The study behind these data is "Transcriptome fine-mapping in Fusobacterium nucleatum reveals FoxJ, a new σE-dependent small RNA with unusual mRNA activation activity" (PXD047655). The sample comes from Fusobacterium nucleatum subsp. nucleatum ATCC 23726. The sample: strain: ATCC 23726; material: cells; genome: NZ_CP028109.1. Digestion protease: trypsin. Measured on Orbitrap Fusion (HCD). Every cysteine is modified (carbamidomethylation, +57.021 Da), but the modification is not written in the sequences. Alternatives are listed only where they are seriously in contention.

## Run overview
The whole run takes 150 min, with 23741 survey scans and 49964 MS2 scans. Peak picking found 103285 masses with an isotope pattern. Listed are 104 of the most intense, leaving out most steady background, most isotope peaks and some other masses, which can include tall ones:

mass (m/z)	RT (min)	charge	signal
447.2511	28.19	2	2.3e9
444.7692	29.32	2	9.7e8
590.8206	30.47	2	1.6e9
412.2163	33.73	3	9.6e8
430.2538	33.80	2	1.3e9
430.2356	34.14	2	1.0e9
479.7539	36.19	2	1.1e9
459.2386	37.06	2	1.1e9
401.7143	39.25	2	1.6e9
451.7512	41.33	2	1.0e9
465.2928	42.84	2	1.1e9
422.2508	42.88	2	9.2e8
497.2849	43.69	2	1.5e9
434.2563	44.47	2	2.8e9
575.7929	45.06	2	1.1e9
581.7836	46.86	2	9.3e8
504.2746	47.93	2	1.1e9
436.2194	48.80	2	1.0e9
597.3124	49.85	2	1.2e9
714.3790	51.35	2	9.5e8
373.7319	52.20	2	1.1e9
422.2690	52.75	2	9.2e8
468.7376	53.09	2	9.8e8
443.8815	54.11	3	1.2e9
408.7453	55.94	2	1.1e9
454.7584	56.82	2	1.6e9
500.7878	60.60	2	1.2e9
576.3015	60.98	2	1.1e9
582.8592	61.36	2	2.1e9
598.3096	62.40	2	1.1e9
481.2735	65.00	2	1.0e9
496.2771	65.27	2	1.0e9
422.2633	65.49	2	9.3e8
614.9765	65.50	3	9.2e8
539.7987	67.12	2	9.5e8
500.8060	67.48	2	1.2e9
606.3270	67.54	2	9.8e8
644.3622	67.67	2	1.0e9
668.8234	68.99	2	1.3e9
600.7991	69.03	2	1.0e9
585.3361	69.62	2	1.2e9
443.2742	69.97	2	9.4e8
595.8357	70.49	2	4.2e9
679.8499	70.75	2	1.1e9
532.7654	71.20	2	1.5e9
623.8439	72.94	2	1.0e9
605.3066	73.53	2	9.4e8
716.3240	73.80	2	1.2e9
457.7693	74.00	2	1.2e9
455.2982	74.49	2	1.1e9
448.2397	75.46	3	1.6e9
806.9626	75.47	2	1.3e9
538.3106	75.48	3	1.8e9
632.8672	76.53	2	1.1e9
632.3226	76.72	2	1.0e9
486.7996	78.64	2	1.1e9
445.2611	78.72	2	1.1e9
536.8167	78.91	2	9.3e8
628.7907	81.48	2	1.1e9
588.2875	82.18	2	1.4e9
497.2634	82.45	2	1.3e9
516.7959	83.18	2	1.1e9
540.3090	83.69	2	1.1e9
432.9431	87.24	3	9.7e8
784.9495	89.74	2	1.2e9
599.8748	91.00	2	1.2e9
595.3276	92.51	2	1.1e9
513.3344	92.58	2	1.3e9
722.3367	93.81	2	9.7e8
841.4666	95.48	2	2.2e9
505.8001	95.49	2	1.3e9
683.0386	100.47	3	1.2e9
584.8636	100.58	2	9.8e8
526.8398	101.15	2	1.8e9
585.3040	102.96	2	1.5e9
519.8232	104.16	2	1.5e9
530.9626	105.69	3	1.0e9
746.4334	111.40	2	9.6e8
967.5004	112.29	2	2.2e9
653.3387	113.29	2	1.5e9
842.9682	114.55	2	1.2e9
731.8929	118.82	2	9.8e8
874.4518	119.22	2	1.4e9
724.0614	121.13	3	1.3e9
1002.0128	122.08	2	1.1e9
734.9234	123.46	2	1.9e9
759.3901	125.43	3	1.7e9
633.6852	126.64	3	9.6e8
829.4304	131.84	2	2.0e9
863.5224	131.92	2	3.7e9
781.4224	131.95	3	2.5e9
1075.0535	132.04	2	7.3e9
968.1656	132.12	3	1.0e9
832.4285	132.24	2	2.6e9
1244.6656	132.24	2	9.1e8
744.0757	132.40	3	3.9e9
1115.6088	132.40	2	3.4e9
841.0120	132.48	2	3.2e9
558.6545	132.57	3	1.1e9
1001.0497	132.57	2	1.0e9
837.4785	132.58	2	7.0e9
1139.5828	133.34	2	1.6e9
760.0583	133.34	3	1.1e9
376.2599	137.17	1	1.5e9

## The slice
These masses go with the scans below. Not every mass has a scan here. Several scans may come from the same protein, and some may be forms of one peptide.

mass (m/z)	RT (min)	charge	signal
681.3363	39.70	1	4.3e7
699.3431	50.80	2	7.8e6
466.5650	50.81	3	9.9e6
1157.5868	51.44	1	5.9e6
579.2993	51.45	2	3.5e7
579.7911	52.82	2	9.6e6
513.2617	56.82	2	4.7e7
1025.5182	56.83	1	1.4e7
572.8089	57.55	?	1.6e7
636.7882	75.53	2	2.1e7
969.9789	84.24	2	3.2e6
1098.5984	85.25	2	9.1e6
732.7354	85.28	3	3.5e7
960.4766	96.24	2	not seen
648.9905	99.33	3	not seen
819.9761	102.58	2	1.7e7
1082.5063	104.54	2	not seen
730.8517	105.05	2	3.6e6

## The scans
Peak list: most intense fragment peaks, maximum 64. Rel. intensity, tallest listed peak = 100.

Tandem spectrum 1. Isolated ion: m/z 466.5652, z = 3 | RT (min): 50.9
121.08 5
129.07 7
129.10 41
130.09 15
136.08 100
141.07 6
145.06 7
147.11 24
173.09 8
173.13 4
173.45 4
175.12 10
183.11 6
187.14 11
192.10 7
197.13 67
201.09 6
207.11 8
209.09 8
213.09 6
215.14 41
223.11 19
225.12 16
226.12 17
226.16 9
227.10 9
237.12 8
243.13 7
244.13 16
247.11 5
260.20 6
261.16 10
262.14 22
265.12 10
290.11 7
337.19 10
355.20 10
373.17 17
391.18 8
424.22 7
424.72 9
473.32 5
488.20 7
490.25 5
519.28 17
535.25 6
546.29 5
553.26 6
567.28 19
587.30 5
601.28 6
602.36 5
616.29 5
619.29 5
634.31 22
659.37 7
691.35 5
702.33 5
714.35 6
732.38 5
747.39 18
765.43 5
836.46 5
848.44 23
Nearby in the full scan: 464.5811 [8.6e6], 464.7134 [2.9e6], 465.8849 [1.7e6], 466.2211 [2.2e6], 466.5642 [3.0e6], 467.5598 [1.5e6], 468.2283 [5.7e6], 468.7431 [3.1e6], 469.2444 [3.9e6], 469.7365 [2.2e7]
Peptide call: ELGSYTLDKEDK (prob. 99%)
Protein: Protein-export membrane protein SecF (secF, D5RBP0)
Peak labels: 129.10: y1-H2O; 130.09: y1-NH3; 136.08: imm. Y; 145.06: internal GS; 147.11: y1; 215.14: a2; 225.12: b2-H2O; 237.12: internal YT-CO; 243.13: b2; 244.13: y2-H2O; 247.11: internal YT-H2O; 262.14: y2; 265.12: internal YT; 373.17: y3-H2O; 391.18: y3; 424.72: y7 2+; 488.20: internal DKED; 519.28: y4; 616.29: y5-H2O; 634.31: y5; 747.39: y6; 848.44: y7
Further peaks fit a co-eluting peptide: KPEPDFEEYNK, 3+, precursor 465.89. Ions: 226.16: b2; 261.16: y2; 355.20: b3; 424.22: y3; 553.26: y4; 567.28: b5; 714.35: b6

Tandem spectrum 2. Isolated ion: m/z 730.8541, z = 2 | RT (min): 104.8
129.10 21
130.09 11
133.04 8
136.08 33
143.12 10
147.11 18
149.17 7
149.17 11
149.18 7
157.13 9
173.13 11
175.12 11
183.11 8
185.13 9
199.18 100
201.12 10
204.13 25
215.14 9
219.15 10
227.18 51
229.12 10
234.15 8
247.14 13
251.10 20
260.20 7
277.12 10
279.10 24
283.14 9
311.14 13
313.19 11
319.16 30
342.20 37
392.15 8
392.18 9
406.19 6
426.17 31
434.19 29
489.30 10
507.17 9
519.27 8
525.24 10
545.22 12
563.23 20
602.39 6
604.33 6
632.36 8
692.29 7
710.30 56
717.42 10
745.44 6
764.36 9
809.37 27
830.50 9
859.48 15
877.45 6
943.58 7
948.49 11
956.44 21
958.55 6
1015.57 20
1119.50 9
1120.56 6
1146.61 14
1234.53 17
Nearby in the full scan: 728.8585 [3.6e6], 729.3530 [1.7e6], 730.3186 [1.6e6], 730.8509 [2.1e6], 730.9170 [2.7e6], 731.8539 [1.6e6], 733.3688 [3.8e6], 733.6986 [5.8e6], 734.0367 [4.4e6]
Peptide call: ILDYFVFEDDGK (prob. 99%)
Protein: ABC transporter, ATP-binding protein (HMPREF0397_0119, D5RA84)
Peak labels: 129.10: y1-H2O; 130.09: y1-NH3; 136.08: imm. Y; 147.11: y1; 199.18: a2; 201.12: internal LD-CO; 204.13: y2; 219.15: internal FV-CO; 227.18: b2; 229.12: internal LD; 247.14: internal FV; 251.10: internal DY-CO; 277.12: internal FE; 279.10: internal DY; 283.14: internal YF-CO; 311.14: internal YF; 319.16: y3; 342.20: b3; 392.15: internal FED; 392.18: internal LDY; 426.17: internal DYF; 434.19: y4; 507.17: internal FEDD; 525.24: internal DYFV; 545.22: y5-H2O; 563.23: y5; 692.29: y6-H2O; 710.30: y6; 809.37: y7; 956.44: y8; 1119.50: y9; 1234.53: y10

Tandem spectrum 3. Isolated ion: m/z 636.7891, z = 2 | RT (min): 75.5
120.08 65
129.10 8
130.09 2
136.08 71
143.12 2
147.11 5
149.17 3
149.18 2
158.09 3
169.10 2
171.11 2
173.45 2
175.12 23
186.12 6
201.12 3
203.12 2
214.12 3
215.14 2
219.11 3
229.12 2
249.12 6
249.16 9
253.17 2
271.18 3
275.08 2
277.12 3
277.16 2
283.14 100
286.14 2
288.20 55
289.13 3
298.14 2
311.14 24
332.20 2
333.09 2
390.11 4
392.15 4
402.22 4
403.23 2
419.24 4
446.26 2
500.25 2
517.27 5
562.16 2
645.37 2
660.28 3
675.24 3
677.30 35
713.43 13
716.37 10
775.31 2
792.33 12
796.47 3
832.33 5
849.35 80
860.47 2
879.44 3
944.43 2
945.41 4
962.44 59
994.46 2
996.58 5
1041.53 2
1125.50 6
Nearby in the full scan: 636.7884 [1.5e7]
Peptide call: FYLGDCNDLR (prob. 99%)
Protein: ABC transporter, ATP-binding protein (HMPREF0397_0119, D5RA84)
Peak labels: 120.08: imm. F; 136.08: imm. Y; 143.12: internal LG-CO; 158.09: y1-NH3; 171.11: internal LG; 175.12: y1; 201.12: internal DL-CO; 229.12: internal DL; 249.16: internal YL-CO; 271.18: y2-NH3; 275.08: internal CN; 277.16: internal YL; 283.14: a2; 286.14: internal LGD; 288.20: y2; 311.14: b2; 333.09: internal GDC; 390.11: internal DCN; 403.23: y3; 500.25: y4-NH3; 517.27: y4; 660.28: y5-NH3; 677.30: y5; 775.31: y6-NH3; 792.33: y6; 832.33: y7-NH3; 849.35: y7; 944.43: y8-H2O; 945.41: y8-NH3; 962.44: y8; 1125.50: y9

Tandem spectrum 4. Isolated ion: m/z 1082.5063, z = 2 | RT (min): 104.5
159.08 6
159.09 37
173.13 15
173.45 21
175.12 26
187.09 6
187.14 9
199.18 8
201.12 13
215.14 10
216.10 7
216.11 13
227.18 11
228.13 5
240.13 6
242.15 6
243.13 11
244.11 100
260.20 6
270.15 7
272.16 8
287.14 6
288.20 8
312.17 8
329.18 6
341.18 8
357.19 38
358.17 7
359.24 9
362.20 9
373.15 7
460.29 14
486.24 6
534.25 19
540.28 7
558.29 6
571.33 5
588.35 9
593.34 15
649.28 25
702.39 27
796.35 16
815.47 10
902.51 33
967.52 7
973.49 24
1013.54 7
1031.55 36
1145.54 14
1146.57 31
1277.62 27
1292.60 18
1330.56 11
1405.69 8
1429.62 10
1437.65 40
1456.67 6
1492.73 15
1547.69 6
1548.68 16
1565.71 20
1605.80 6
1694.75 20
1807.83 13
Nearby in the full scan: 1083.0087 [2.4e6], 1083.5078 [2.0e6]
Peptide call: GWILEQCMDESINQTAIR (prob. 90%)
Protein: Protein-export membrane protein SecF (secF, D5RBP0)
Peak labels: 159.09: imm. W; 175.12: y1; 199.18: internal IL-CO; 215.14: internal LE-CO; 216.11: a2; 227.18: internal IL; 228.13: internal IN; 243.13: internal LE; 244.11: b2; 288.20: y2; 357.19: b3; 359.24: y3; 460.29: y4; 571.33: y5-NH3; 588.35: y5; 702.39: y6; 815.47: y7; 902.51: y8; 1013.54: y9-H2O; 1031.55: y9; 1146.57: y10; 1277.62: y11; 1437.65: y12; 1547.69: y13-H2O; 1548.68: y13-NH3; 1565.71: y13; 1694.75: y14; 1807.83: y15
Further peaks fit a co-eluting peptide: SLSAQALSIFGDHQDIYAAR, 2+, precursor 1082.05. Ions: 201.12: b2; 558.29: b6; 593.34: y5; 973.49: y8; 1145.54: y10; 1292.60: y11; 1405.69: y12; 1492.73: y13; 1605.80: y14

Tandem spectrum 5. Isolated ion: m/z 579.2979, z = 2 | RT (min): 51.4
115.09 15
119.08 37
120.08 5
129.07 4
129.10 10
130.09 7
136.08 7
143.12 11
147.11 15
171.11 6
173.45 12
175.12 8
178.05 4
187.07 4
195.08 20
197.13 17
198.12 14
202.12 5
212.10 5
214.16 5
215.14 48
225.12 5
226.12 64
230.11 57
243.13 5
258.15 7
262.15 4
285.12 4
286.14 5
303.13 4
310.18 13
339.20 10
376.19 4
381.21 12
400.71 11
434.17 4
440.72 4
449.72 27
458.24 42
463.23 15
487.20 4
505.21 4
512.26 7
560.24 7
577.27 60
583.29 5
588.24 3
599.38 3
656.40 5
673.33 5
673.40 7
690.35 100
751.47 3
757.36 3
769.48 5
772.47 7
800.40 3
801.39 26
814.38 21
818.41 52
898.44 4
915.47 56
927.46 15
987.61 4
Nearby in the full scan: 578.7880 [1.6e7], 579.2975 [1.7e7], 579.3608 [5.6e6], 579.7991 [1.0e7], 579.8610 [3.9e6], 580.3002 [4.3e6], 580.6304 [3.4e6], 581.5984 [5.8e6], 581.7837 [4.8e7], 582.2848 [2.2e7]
Peptide call: ELPQINSNSR (prob. 99%)
Protein: Protein-export membrane protein SecF (secF, D5RBP0)
Peak labels: 175.12: y1; 198.12: internal PQ-CO; 215.14: a2; 225.12: b2-H2O; 226.12: internal PQ; 243.13: b2; 262.15: y2; 339.20: internal LPQ; 376.19: y3; 400.71: y7-H2O 2+; 449.72: y8-NH3 2+; 458.24: y8 2+; 463.23: y4; 560.24: y5-NH3; 577.27: y5; 673.33: y6-NH3; 690.35: y6; 800.40: y7-H2O; 801.39: y7-NH3; 818.41: y7; 898.44: y8-NH3; 915.47: y8
Further peaks fit a co-eluting peptide: TQIGSSAMAYK, 2+, precursor 578.79. Ions: 147.11: y1; 230.11: b2; 310.18: y2; 381.21: y3; 512.26: y4; 583.29: y5; 757.36: y7; 814.38: y8; 927.46: y9

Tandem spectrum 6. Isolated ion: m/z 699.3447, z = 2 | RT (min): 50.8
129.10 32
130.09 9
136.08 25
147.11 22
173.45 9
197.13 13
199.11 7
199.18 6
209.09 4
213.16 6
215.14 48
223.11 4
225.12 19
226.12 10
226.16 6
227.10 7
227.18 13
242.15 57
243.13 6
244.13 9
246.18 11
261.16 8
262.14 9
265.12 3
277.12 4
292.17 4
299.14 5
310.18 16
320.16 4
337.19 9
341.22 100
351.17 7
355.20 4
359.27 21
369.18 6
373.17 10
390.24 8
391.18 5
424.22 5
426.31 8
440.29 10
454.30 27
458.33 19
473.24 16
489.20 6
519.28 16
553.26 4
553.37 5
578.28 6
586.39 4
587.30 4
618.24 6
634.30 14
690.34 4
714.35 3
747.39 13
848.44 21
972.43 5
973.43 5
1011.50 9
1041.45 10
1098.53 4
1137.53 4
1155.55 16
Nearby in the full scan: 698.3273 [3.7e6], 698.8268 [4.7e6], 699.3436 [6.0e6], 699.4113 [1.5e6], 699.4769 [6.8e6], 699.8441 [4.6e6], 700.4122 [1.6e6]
Same neutral mass as scan 1, at another charge and at about the same time. Recurring here: that scan's b2, y1, y2, y3, y4, y5, y6 and y7.
Peptide call: ELGSYTLDKEDK (prob. 99%)
Protein: Protein-export membrane protein SecF (secF, D5RBP0)
Peak labels: 129.10: y1-H2O; 130.09: y1-NH3; 136.08: imm. Y; 147.11: y1; 215.14: a2; 225.12: b2-H2O; 243.13: b2; 244.13: y2-H2O; 262.14: y2; 369.18: b4-H2O; 373.17: y3-H2O; 391.18: y3; 519.28: y4; 578.28: y10 2+; 634.30: y5; 690.34: parent-H2O 2+; 747.39: y6; 848.44: y7; 1011.50: y8; 1098.53: y9; 1137.53: y10-H2O; 1155.55: y10
Further peaks fit a co-eluting peptide: KPEPDFEEYNK, 2+, precursor 698.33. Ions: 226.16: b2; 261.16: y2; 355.20: b3; 424.22: y3; 553.26: y4; 714.35: b6; 972.43: b8; 1041.45: y8

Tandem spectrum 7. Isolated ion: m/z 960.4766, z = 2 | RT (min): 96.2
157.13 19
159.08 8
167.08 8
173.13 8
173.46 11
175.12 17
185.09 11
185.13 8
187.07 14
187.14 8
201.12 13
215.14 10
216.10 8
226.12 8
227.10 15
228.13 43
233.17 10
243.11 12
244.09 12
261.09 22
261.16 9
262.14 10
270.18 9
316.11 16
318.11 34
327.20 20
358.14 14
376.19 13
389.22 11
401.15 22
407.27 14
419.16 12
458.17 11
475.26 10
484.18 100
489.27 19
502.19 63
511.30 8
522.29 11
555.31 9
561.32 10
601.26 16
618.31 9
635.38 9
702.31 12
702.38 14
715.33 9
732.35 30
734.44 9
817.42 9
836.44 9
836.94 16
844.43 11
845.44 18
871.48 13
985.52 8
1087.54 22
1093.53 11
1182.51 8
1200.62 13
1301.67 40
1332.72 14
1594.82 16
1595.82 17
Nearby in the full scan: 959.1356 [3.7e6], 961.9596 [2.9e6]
Peptide call: YN[-17.0265]GTTVTLNQINENLDK (prob. 70%)
Protein: Protein-export membrane protein SecF (secF, D5RBP0), if the peptide is right
Peak labels: 261.09: b2; 262.14: y2; 318.11: b3; 401.15: b4-H2O; 419.16: b4; 489.27: y4; 502.19: b5-H2O; 601.26: b6-H2O; 618.31: y5; 702.31: b7-H2O; 715.33: y6-NH3; 732.35: y6; 845.44: y7; 1087.54: y9; 1200.62: y10; 1301.67: y11

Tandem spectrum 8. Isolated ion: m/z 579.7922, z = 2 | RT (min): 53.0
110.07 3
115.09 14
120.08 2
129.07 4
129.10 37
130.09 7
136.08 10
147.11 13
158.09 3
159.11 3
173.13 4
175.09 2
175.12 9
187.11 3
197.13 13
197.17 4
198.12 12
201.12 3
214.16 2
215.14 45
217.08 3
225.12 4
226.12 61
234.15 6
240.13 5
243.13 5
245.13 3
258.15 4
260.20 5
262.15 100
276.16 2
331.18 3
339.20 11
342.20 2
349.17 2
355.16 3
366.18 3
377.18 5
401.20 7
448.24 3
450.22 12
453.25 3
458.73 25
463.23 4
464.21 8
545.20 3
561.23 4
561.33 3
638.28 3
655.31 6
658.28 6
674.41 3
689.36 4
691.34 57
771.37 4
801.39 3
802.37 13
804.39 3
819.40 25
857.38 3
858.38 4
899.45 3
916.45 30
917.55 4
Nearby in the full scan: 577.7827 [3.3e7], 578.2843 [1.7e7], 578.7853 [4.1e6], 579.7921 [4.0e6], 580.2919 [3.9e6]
Against scan 5, this peptide measures about 0.99 Da heavier. Recurring here: that scan's b2, y1 and y2. Moved by the same mass: that scan's y3 to 377.18, y4 to 464.21, y6 to 691.34, y7 to 819.40, y8 to 916.45.
Peptide call: ELPQINSN[+0.9840]SR (prob. 99%)
Protein: Protein-export membrane protein SecF (secF, D5RBP0)
Peak labels: 158.09: y1-NH3; 175.12: y1; 198.12: internal PQ-CO; 215.14: a2; 225.12: b2-H2O; 226.12: internal PQ; 243.13: b2; 245.13: y2-NH3; 262.15: y2; 339.20: internal LPQ; 377.18: y3; 401.20: y7-H2O 2+; 450.22: y8-NH3 2+; 453.25: internal PQIN; 458.73: y8 2+; 464.21: y4; 561.23: y5-NH3; 655.31: internal PQINSN[+0.9840]; 691.34: y6; 801.39: y7-H2O; 802.37: y7-NH3; 819.40: y7; 916.45: y8

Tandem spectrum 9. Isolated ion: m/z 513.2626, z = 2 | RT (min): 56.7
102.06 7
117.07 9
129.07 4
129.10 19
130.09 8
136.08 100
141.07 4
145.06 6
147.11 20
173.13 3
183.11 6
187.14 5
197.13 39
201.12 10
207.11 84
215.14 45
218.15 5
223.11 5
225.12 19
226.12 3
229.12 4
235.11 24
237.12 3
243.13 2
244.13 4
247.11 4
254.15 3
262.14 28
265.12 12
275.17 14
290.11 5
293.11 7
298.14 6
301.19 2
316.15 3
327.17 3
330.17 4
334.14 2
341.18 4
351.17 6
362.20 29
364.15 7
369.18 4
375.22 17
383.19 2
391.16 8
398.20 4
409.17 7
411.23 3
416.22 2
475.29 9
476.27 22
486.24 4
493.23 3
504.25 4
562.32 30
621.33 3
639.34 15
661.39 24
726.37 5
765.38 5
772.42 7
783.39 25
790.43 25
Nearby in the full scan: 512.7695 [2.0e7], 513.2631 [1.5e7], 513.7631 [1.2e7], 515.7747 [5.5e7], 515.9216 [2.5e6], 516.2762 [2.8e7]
Relative to scan 1, the neutral mass is about 372.16 Da lighter. Shared peaks include that scan's b2, y1 and y2. Shifted by that mass: that scan's y6 to 375.22 (y3 here), y7 to 476.27 (y4 here).
Peptide call: ELGSYTLDK (prob. 99%)
Protein: Protein-export membrane protein SecF (secF, D5RBP0)
Peak labels: 102.06: a1; 117.07: internal GS-CO; 129.10: y1-H2O; 130.09: y1-NH3; 136.08: imm. Y; 145.06: internal GS; 147.11: y1; 201.12: internal LD-CO; 215.14: a2; 225.12: b2-H2O; 229.12: internal LD; 237.12: internal YT-CO; 243.13: b2; 244.13: y2-H2O; 247.11: internal YT-H2O; 262.14: y2; 265.12: internal YT; 330.17: internal TLD; 369.18: b4-H2O; 375.22: y3; 383.19: y7-H2O 2+; 409.17: internal GSYT; 476.27: y4; 493.23: internal YTLD; 621.33: y5-H2O; 639.34: y5; 726.37: y6; 765.38: y7-H2O; 783.39: y7
Further peaks fit a co-eluting peptide: AYEVSLSGAK, 2+, precursor 512.77. Ions: 218.15: y2; 235.11: b2; 275.17: y3; 362.20: y4; 364.15: b3; 475.29: y5; 562.32: y6; 661.39: y7; 790.43: y8

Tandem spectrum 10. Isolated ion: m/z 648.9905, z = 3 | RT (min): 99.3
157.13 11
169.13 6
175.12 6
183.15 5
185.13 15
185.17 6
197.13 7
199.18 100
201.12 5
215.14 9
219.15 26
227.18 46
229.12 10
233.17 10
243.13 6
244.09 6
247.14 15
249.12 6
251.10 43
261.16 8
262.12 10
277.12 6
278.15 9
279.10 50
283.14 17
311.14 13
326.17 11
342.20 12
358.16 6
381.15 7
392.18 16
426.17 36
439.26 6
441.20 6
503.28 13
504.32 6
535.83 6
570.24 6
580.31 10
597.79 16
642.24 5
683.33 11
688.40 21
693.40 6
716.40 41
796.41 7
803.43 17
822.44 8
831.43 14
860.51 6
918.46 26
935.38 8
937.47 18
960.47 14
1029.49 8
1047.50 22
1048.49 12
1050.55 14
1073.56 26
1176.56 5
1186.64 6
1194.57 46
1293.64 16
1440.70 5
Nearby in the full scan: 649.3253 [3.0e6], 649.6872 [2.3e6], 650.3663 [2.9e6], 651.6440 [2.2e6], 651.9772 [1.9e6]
Against scan 2, this peptide measures about 484.26 Da heavier. The peaks in common include scan 2's b2 and b3. Shifted by that mass: that scan's y2 to 688.40 (y6 here), y3 to 803.43 (y7 here), y4 to 918.46 (y8 here), y5 to 1047.50 (y9 here), y6 to 1194.57 (y10 here).
Peptide call: ILDYFVFEDDGKDQIK (prob. 99%)
Protein: ABC transporter, ATP-binding protein (HMPREF0397_0119, D5RA84)
Peak labels: 199.18: a2; 227.18: b2; 342.20: b3; 392.18: internal LDY; 426.17: internal DYF; 503.28: y4; 597.79: y10 2+; 688.40: y6; 803.43: y7; 918.46: y8; 1029.49: y9-H2O; 1047.50: y9; 1176.56: y10-H2O; 1194.57: y10; 1293.64: y11; 1440.70: y12

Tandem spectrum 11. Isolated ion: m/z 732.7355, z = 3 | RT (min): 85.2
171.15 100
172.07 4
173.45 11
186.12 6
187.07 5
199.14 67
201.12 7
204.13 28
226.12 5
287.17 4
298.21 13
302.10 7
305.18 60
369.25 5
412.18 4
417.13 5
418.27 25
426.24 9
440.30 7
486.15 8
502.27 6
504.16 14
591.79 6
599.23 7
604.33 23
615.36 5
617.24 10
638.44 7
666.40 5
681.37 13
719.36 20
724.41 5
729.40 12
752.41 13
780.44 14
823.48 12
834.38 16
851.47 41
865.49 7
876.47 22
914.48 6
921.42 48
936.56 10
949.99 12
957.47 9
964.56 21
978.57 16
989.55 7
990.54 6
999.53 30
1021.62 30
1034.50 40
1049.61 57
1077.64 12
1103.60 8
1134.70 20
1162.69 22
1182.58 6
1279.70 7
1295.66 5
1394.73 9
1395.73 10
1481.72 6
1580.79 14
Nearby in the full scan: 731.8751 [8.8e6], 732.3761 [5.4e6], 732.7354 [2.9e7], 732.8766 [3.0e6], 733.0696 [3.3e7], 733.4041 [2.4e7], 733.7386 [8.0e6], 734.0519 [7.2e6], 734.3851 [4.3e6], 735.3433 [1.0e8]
Peptide call: VVVAIRPENAILSDDGEITGK (prob. 99%)
Protein: ABC transporter, ATP-binding protein (HMPREF0397_0119, D5RA84)
Peak labels: 171.15: a2; 186.12: y2-H2O; 187.07: internal GE; 199.14: b2; 201.12: y4-NH3 2+; 204.13: y2; 287.17: y3-H2O; 298.21: b3; 302.10: internal DGE; 305.18: y3; 369.25: b4; 412.18: internal PENA; 417.13: internal DDGE; 418.27: y4; 440.30: internal VAIR; 604.33: y6; 638.44: b6; 719.36: y7; 834.38: y8; 914.48: y17 2+; 921.42: y9; 949.99: y18 2+; 978.57: b9; 999.53: y19 2+; 1021.62: a10; 1034.50: y10; 1049.61: b10; 1134.70: a11; 1162.69: b11

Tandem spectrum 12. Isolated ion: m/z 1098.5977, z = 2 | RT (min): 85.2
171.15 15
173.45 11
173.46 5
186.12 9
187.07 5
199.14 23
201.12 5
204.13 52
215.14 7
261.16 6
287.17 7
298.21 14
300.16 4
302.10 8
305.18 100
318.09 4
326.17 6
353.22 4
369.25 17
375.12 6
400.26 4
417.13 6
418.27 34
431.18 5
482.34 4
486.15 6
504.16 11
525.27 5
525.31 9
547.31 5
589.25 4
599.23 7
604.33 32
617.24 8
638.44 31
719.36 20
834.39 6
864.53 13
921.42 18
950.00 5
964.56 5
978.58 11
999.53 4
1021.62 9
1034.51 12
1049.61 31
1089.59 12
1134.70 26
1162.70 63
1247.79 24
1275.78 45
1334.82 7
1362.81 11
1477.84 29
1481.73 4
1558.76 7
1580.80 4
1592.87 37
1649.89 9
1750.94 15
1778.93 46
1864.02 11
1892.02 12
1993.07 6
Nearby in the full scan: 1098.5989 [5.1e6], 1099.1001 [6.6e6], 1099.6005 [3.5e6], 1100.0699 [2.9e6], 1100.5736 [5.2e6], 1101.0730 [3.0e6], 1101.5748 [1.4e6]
Same neutral mass as scan 11, in a different charge state and at about the same time. The peaks in common include scan 11's y4, y6, y7, y8, y9, y10, y18 2+ and y19 2+.
Peptide call: VVVAIRPENAILSDDGEITGK (prob. 99%)
Protein: ABC transporter, ATP-binding protein (HMPREF0397_0119, D5RA84)
Peak labels: 171.15: a2; 186.12: y2-H2O; 187.07: internal GE; 199.14: b2; 201.12: internal LS; 204.13: y2; 215.14: internal IT; 287.17: y3-H2O; 298.21: b3; 300.16: internal GEI; 302.10: internal DGE; 305.18: y3; 318.09: internal SDD; 369.25: b4; 375.12: internal SDDG; 400.26: y4-H2O; 417.13: internal DDGE; 418.27: y4; 431.18: internal LSDD; 482.34: b5; 525.27: internal PENAI; 525.31: b10 2+; 547.31: y5; 604.33: y6; 638.44: b6; 719.36: y7; 834.39: y8; 864.53: b8; 921.42: y9; 950.00: y18 2+; 978.58: b9; 999.53: y19 2+; 1021.62: a10; 1034.51: y10; 1049.61: b10; 1089.59: parent-H2O 2+; 1134.70: a11; 1162.70: b11; 1247.79: a12; 1275.78: b12; 1334.82: a13; 1362.81: b13; 1477.84: b14; 1558.76: y15; 1592.87: b15; 1649.89: b16; 1750.94: a17; 1778.93: b17; 1864.02: a18; 1892.02: b18; 1993.07: b19

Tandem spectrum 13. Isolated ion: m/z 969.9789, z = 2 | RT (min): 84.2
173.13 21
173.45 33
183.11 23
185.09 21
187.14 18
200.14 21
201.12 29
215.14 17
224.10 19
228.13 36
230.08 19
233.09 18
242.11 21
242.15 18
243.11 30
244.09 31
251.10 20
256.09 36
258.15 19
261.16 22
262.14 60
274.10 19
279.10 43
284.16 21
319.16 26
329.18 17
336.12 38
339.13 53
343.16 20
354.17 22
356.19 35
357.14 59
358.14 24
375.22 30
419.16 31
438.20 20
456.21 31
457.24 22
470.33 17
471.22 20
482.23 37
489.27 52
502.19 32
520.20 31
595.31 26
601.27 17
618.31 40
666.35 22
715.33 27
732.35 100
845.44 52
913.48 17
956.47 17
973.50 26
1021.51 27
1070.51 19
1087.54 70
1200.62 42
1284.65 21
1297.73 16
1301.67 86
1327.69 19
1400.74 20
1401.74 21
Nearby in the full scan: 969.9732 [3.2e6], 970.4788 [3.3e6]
Peptide call: YN[+0.9840]GTTVTLNQINENLDK isolated at M+1 (prob. 90%)
Protein: Protein-export membrane protein SecF (secF, D5RBP0)
Peak labels: 173.13: internal TV-CO; 183.11: internal TV-H2O; 187.14: internal TL-CO; 200.14: internal LN-CO; 201.12: internal TV; 215.14: internal TL; 228.13: internal LN; 242.15: internal QI; 243.11: internal NQ; 244.09: internal NE; 251.10: a2; 256.09: internal N[+0.9840]GT-H2O; 262.14: y2; 274.10: internal N[+0.9840]GT; 279.10: b2; 329.18: internal TLN; 336.12: b3; 343.16: internal NLD; 356.19: internal LNQ; 358.14: internal NEN; 375.22: y3; 419.16: b4-H2O; 457.24: internal TLNQ; 471.22: internal INEN; 489.27: y4; 520.20: b5-H2O; 618.31: y5; 715.33: y6-NH3; 732.35: y6; 845.44: y7; 956.47: y8-NH3; 973.50: y8; 1070.51: y9-NH3; 1087.54: y9; 1200.62: y10; 1284.65: y11-NH3; 1301.67: y11; 1400.74: y12; 1401.74: y12 M+1

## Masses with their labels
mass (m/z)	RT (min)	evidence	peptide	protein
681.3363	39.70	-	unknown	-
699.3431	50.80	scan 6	ELGSYTLDKEDK	secF
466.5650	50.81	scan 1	ELGSYTLDKEDK	secF
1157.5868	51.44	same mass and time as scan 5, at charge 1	ELPQINSNSR	secF
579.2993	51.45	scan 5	ELPQINSNSR	secF
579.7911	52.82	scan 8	ELPQINSN[+0.9840]SR	secF
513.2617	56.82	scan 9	ELGSYTLDK	secF
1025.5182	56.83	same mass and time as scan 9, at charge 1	ELGSYTLDK	secF
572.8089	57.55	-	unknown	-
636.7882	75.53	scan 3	FYLGDCNDLR	ABC transporter, ATP-binding protein (D5RA84)
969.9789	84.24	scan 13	YN[+0.9840]GTTVTLNQINENLDK isolated at M+1	secF
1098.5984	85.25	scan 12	VVVAIRPENAILSDDGEITGK	ABC transporter, ATP-binding protein (D5RA84)
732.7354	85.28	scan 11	VVVAIRPENAILSDDGEITGK	ABC transporter, ATP-binding protein (D5RA84)
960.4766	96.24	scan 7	YN[-17.0265]GTTVTLNQINENLDK (uncertain)	secF, if the peptide is right
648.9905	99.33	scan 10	ILDYFVFEDDGKDQIK	ABC transporter, ATP-binding protein (D5RA84)
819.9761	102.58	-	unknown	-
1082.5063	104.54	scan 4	GWILEQCMDESINQTAIR	secF
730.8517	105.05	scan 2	ILDYFVFEDDGK	ABC transporter, ATP-binding protein (D5RA84)

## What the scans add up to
- Scans 1, 4, 5, 6, 8, 9 and 13: 5 peptides of Protein-export membrane protein SecF (secF, D5RBP0). These scans cover residues 50-66, 70-79, 110-121 and 219-236 of its 317 residues. Scan 7 may belong here too.
- Scans 2, 3, 10, 11 and 12: 4 peptides of ABC transporter, ATP-binding protein (HMPREF0397_0119, D5RA84). These scans cover residues 273-293, 298-307 and 338-353 of its 356 residues.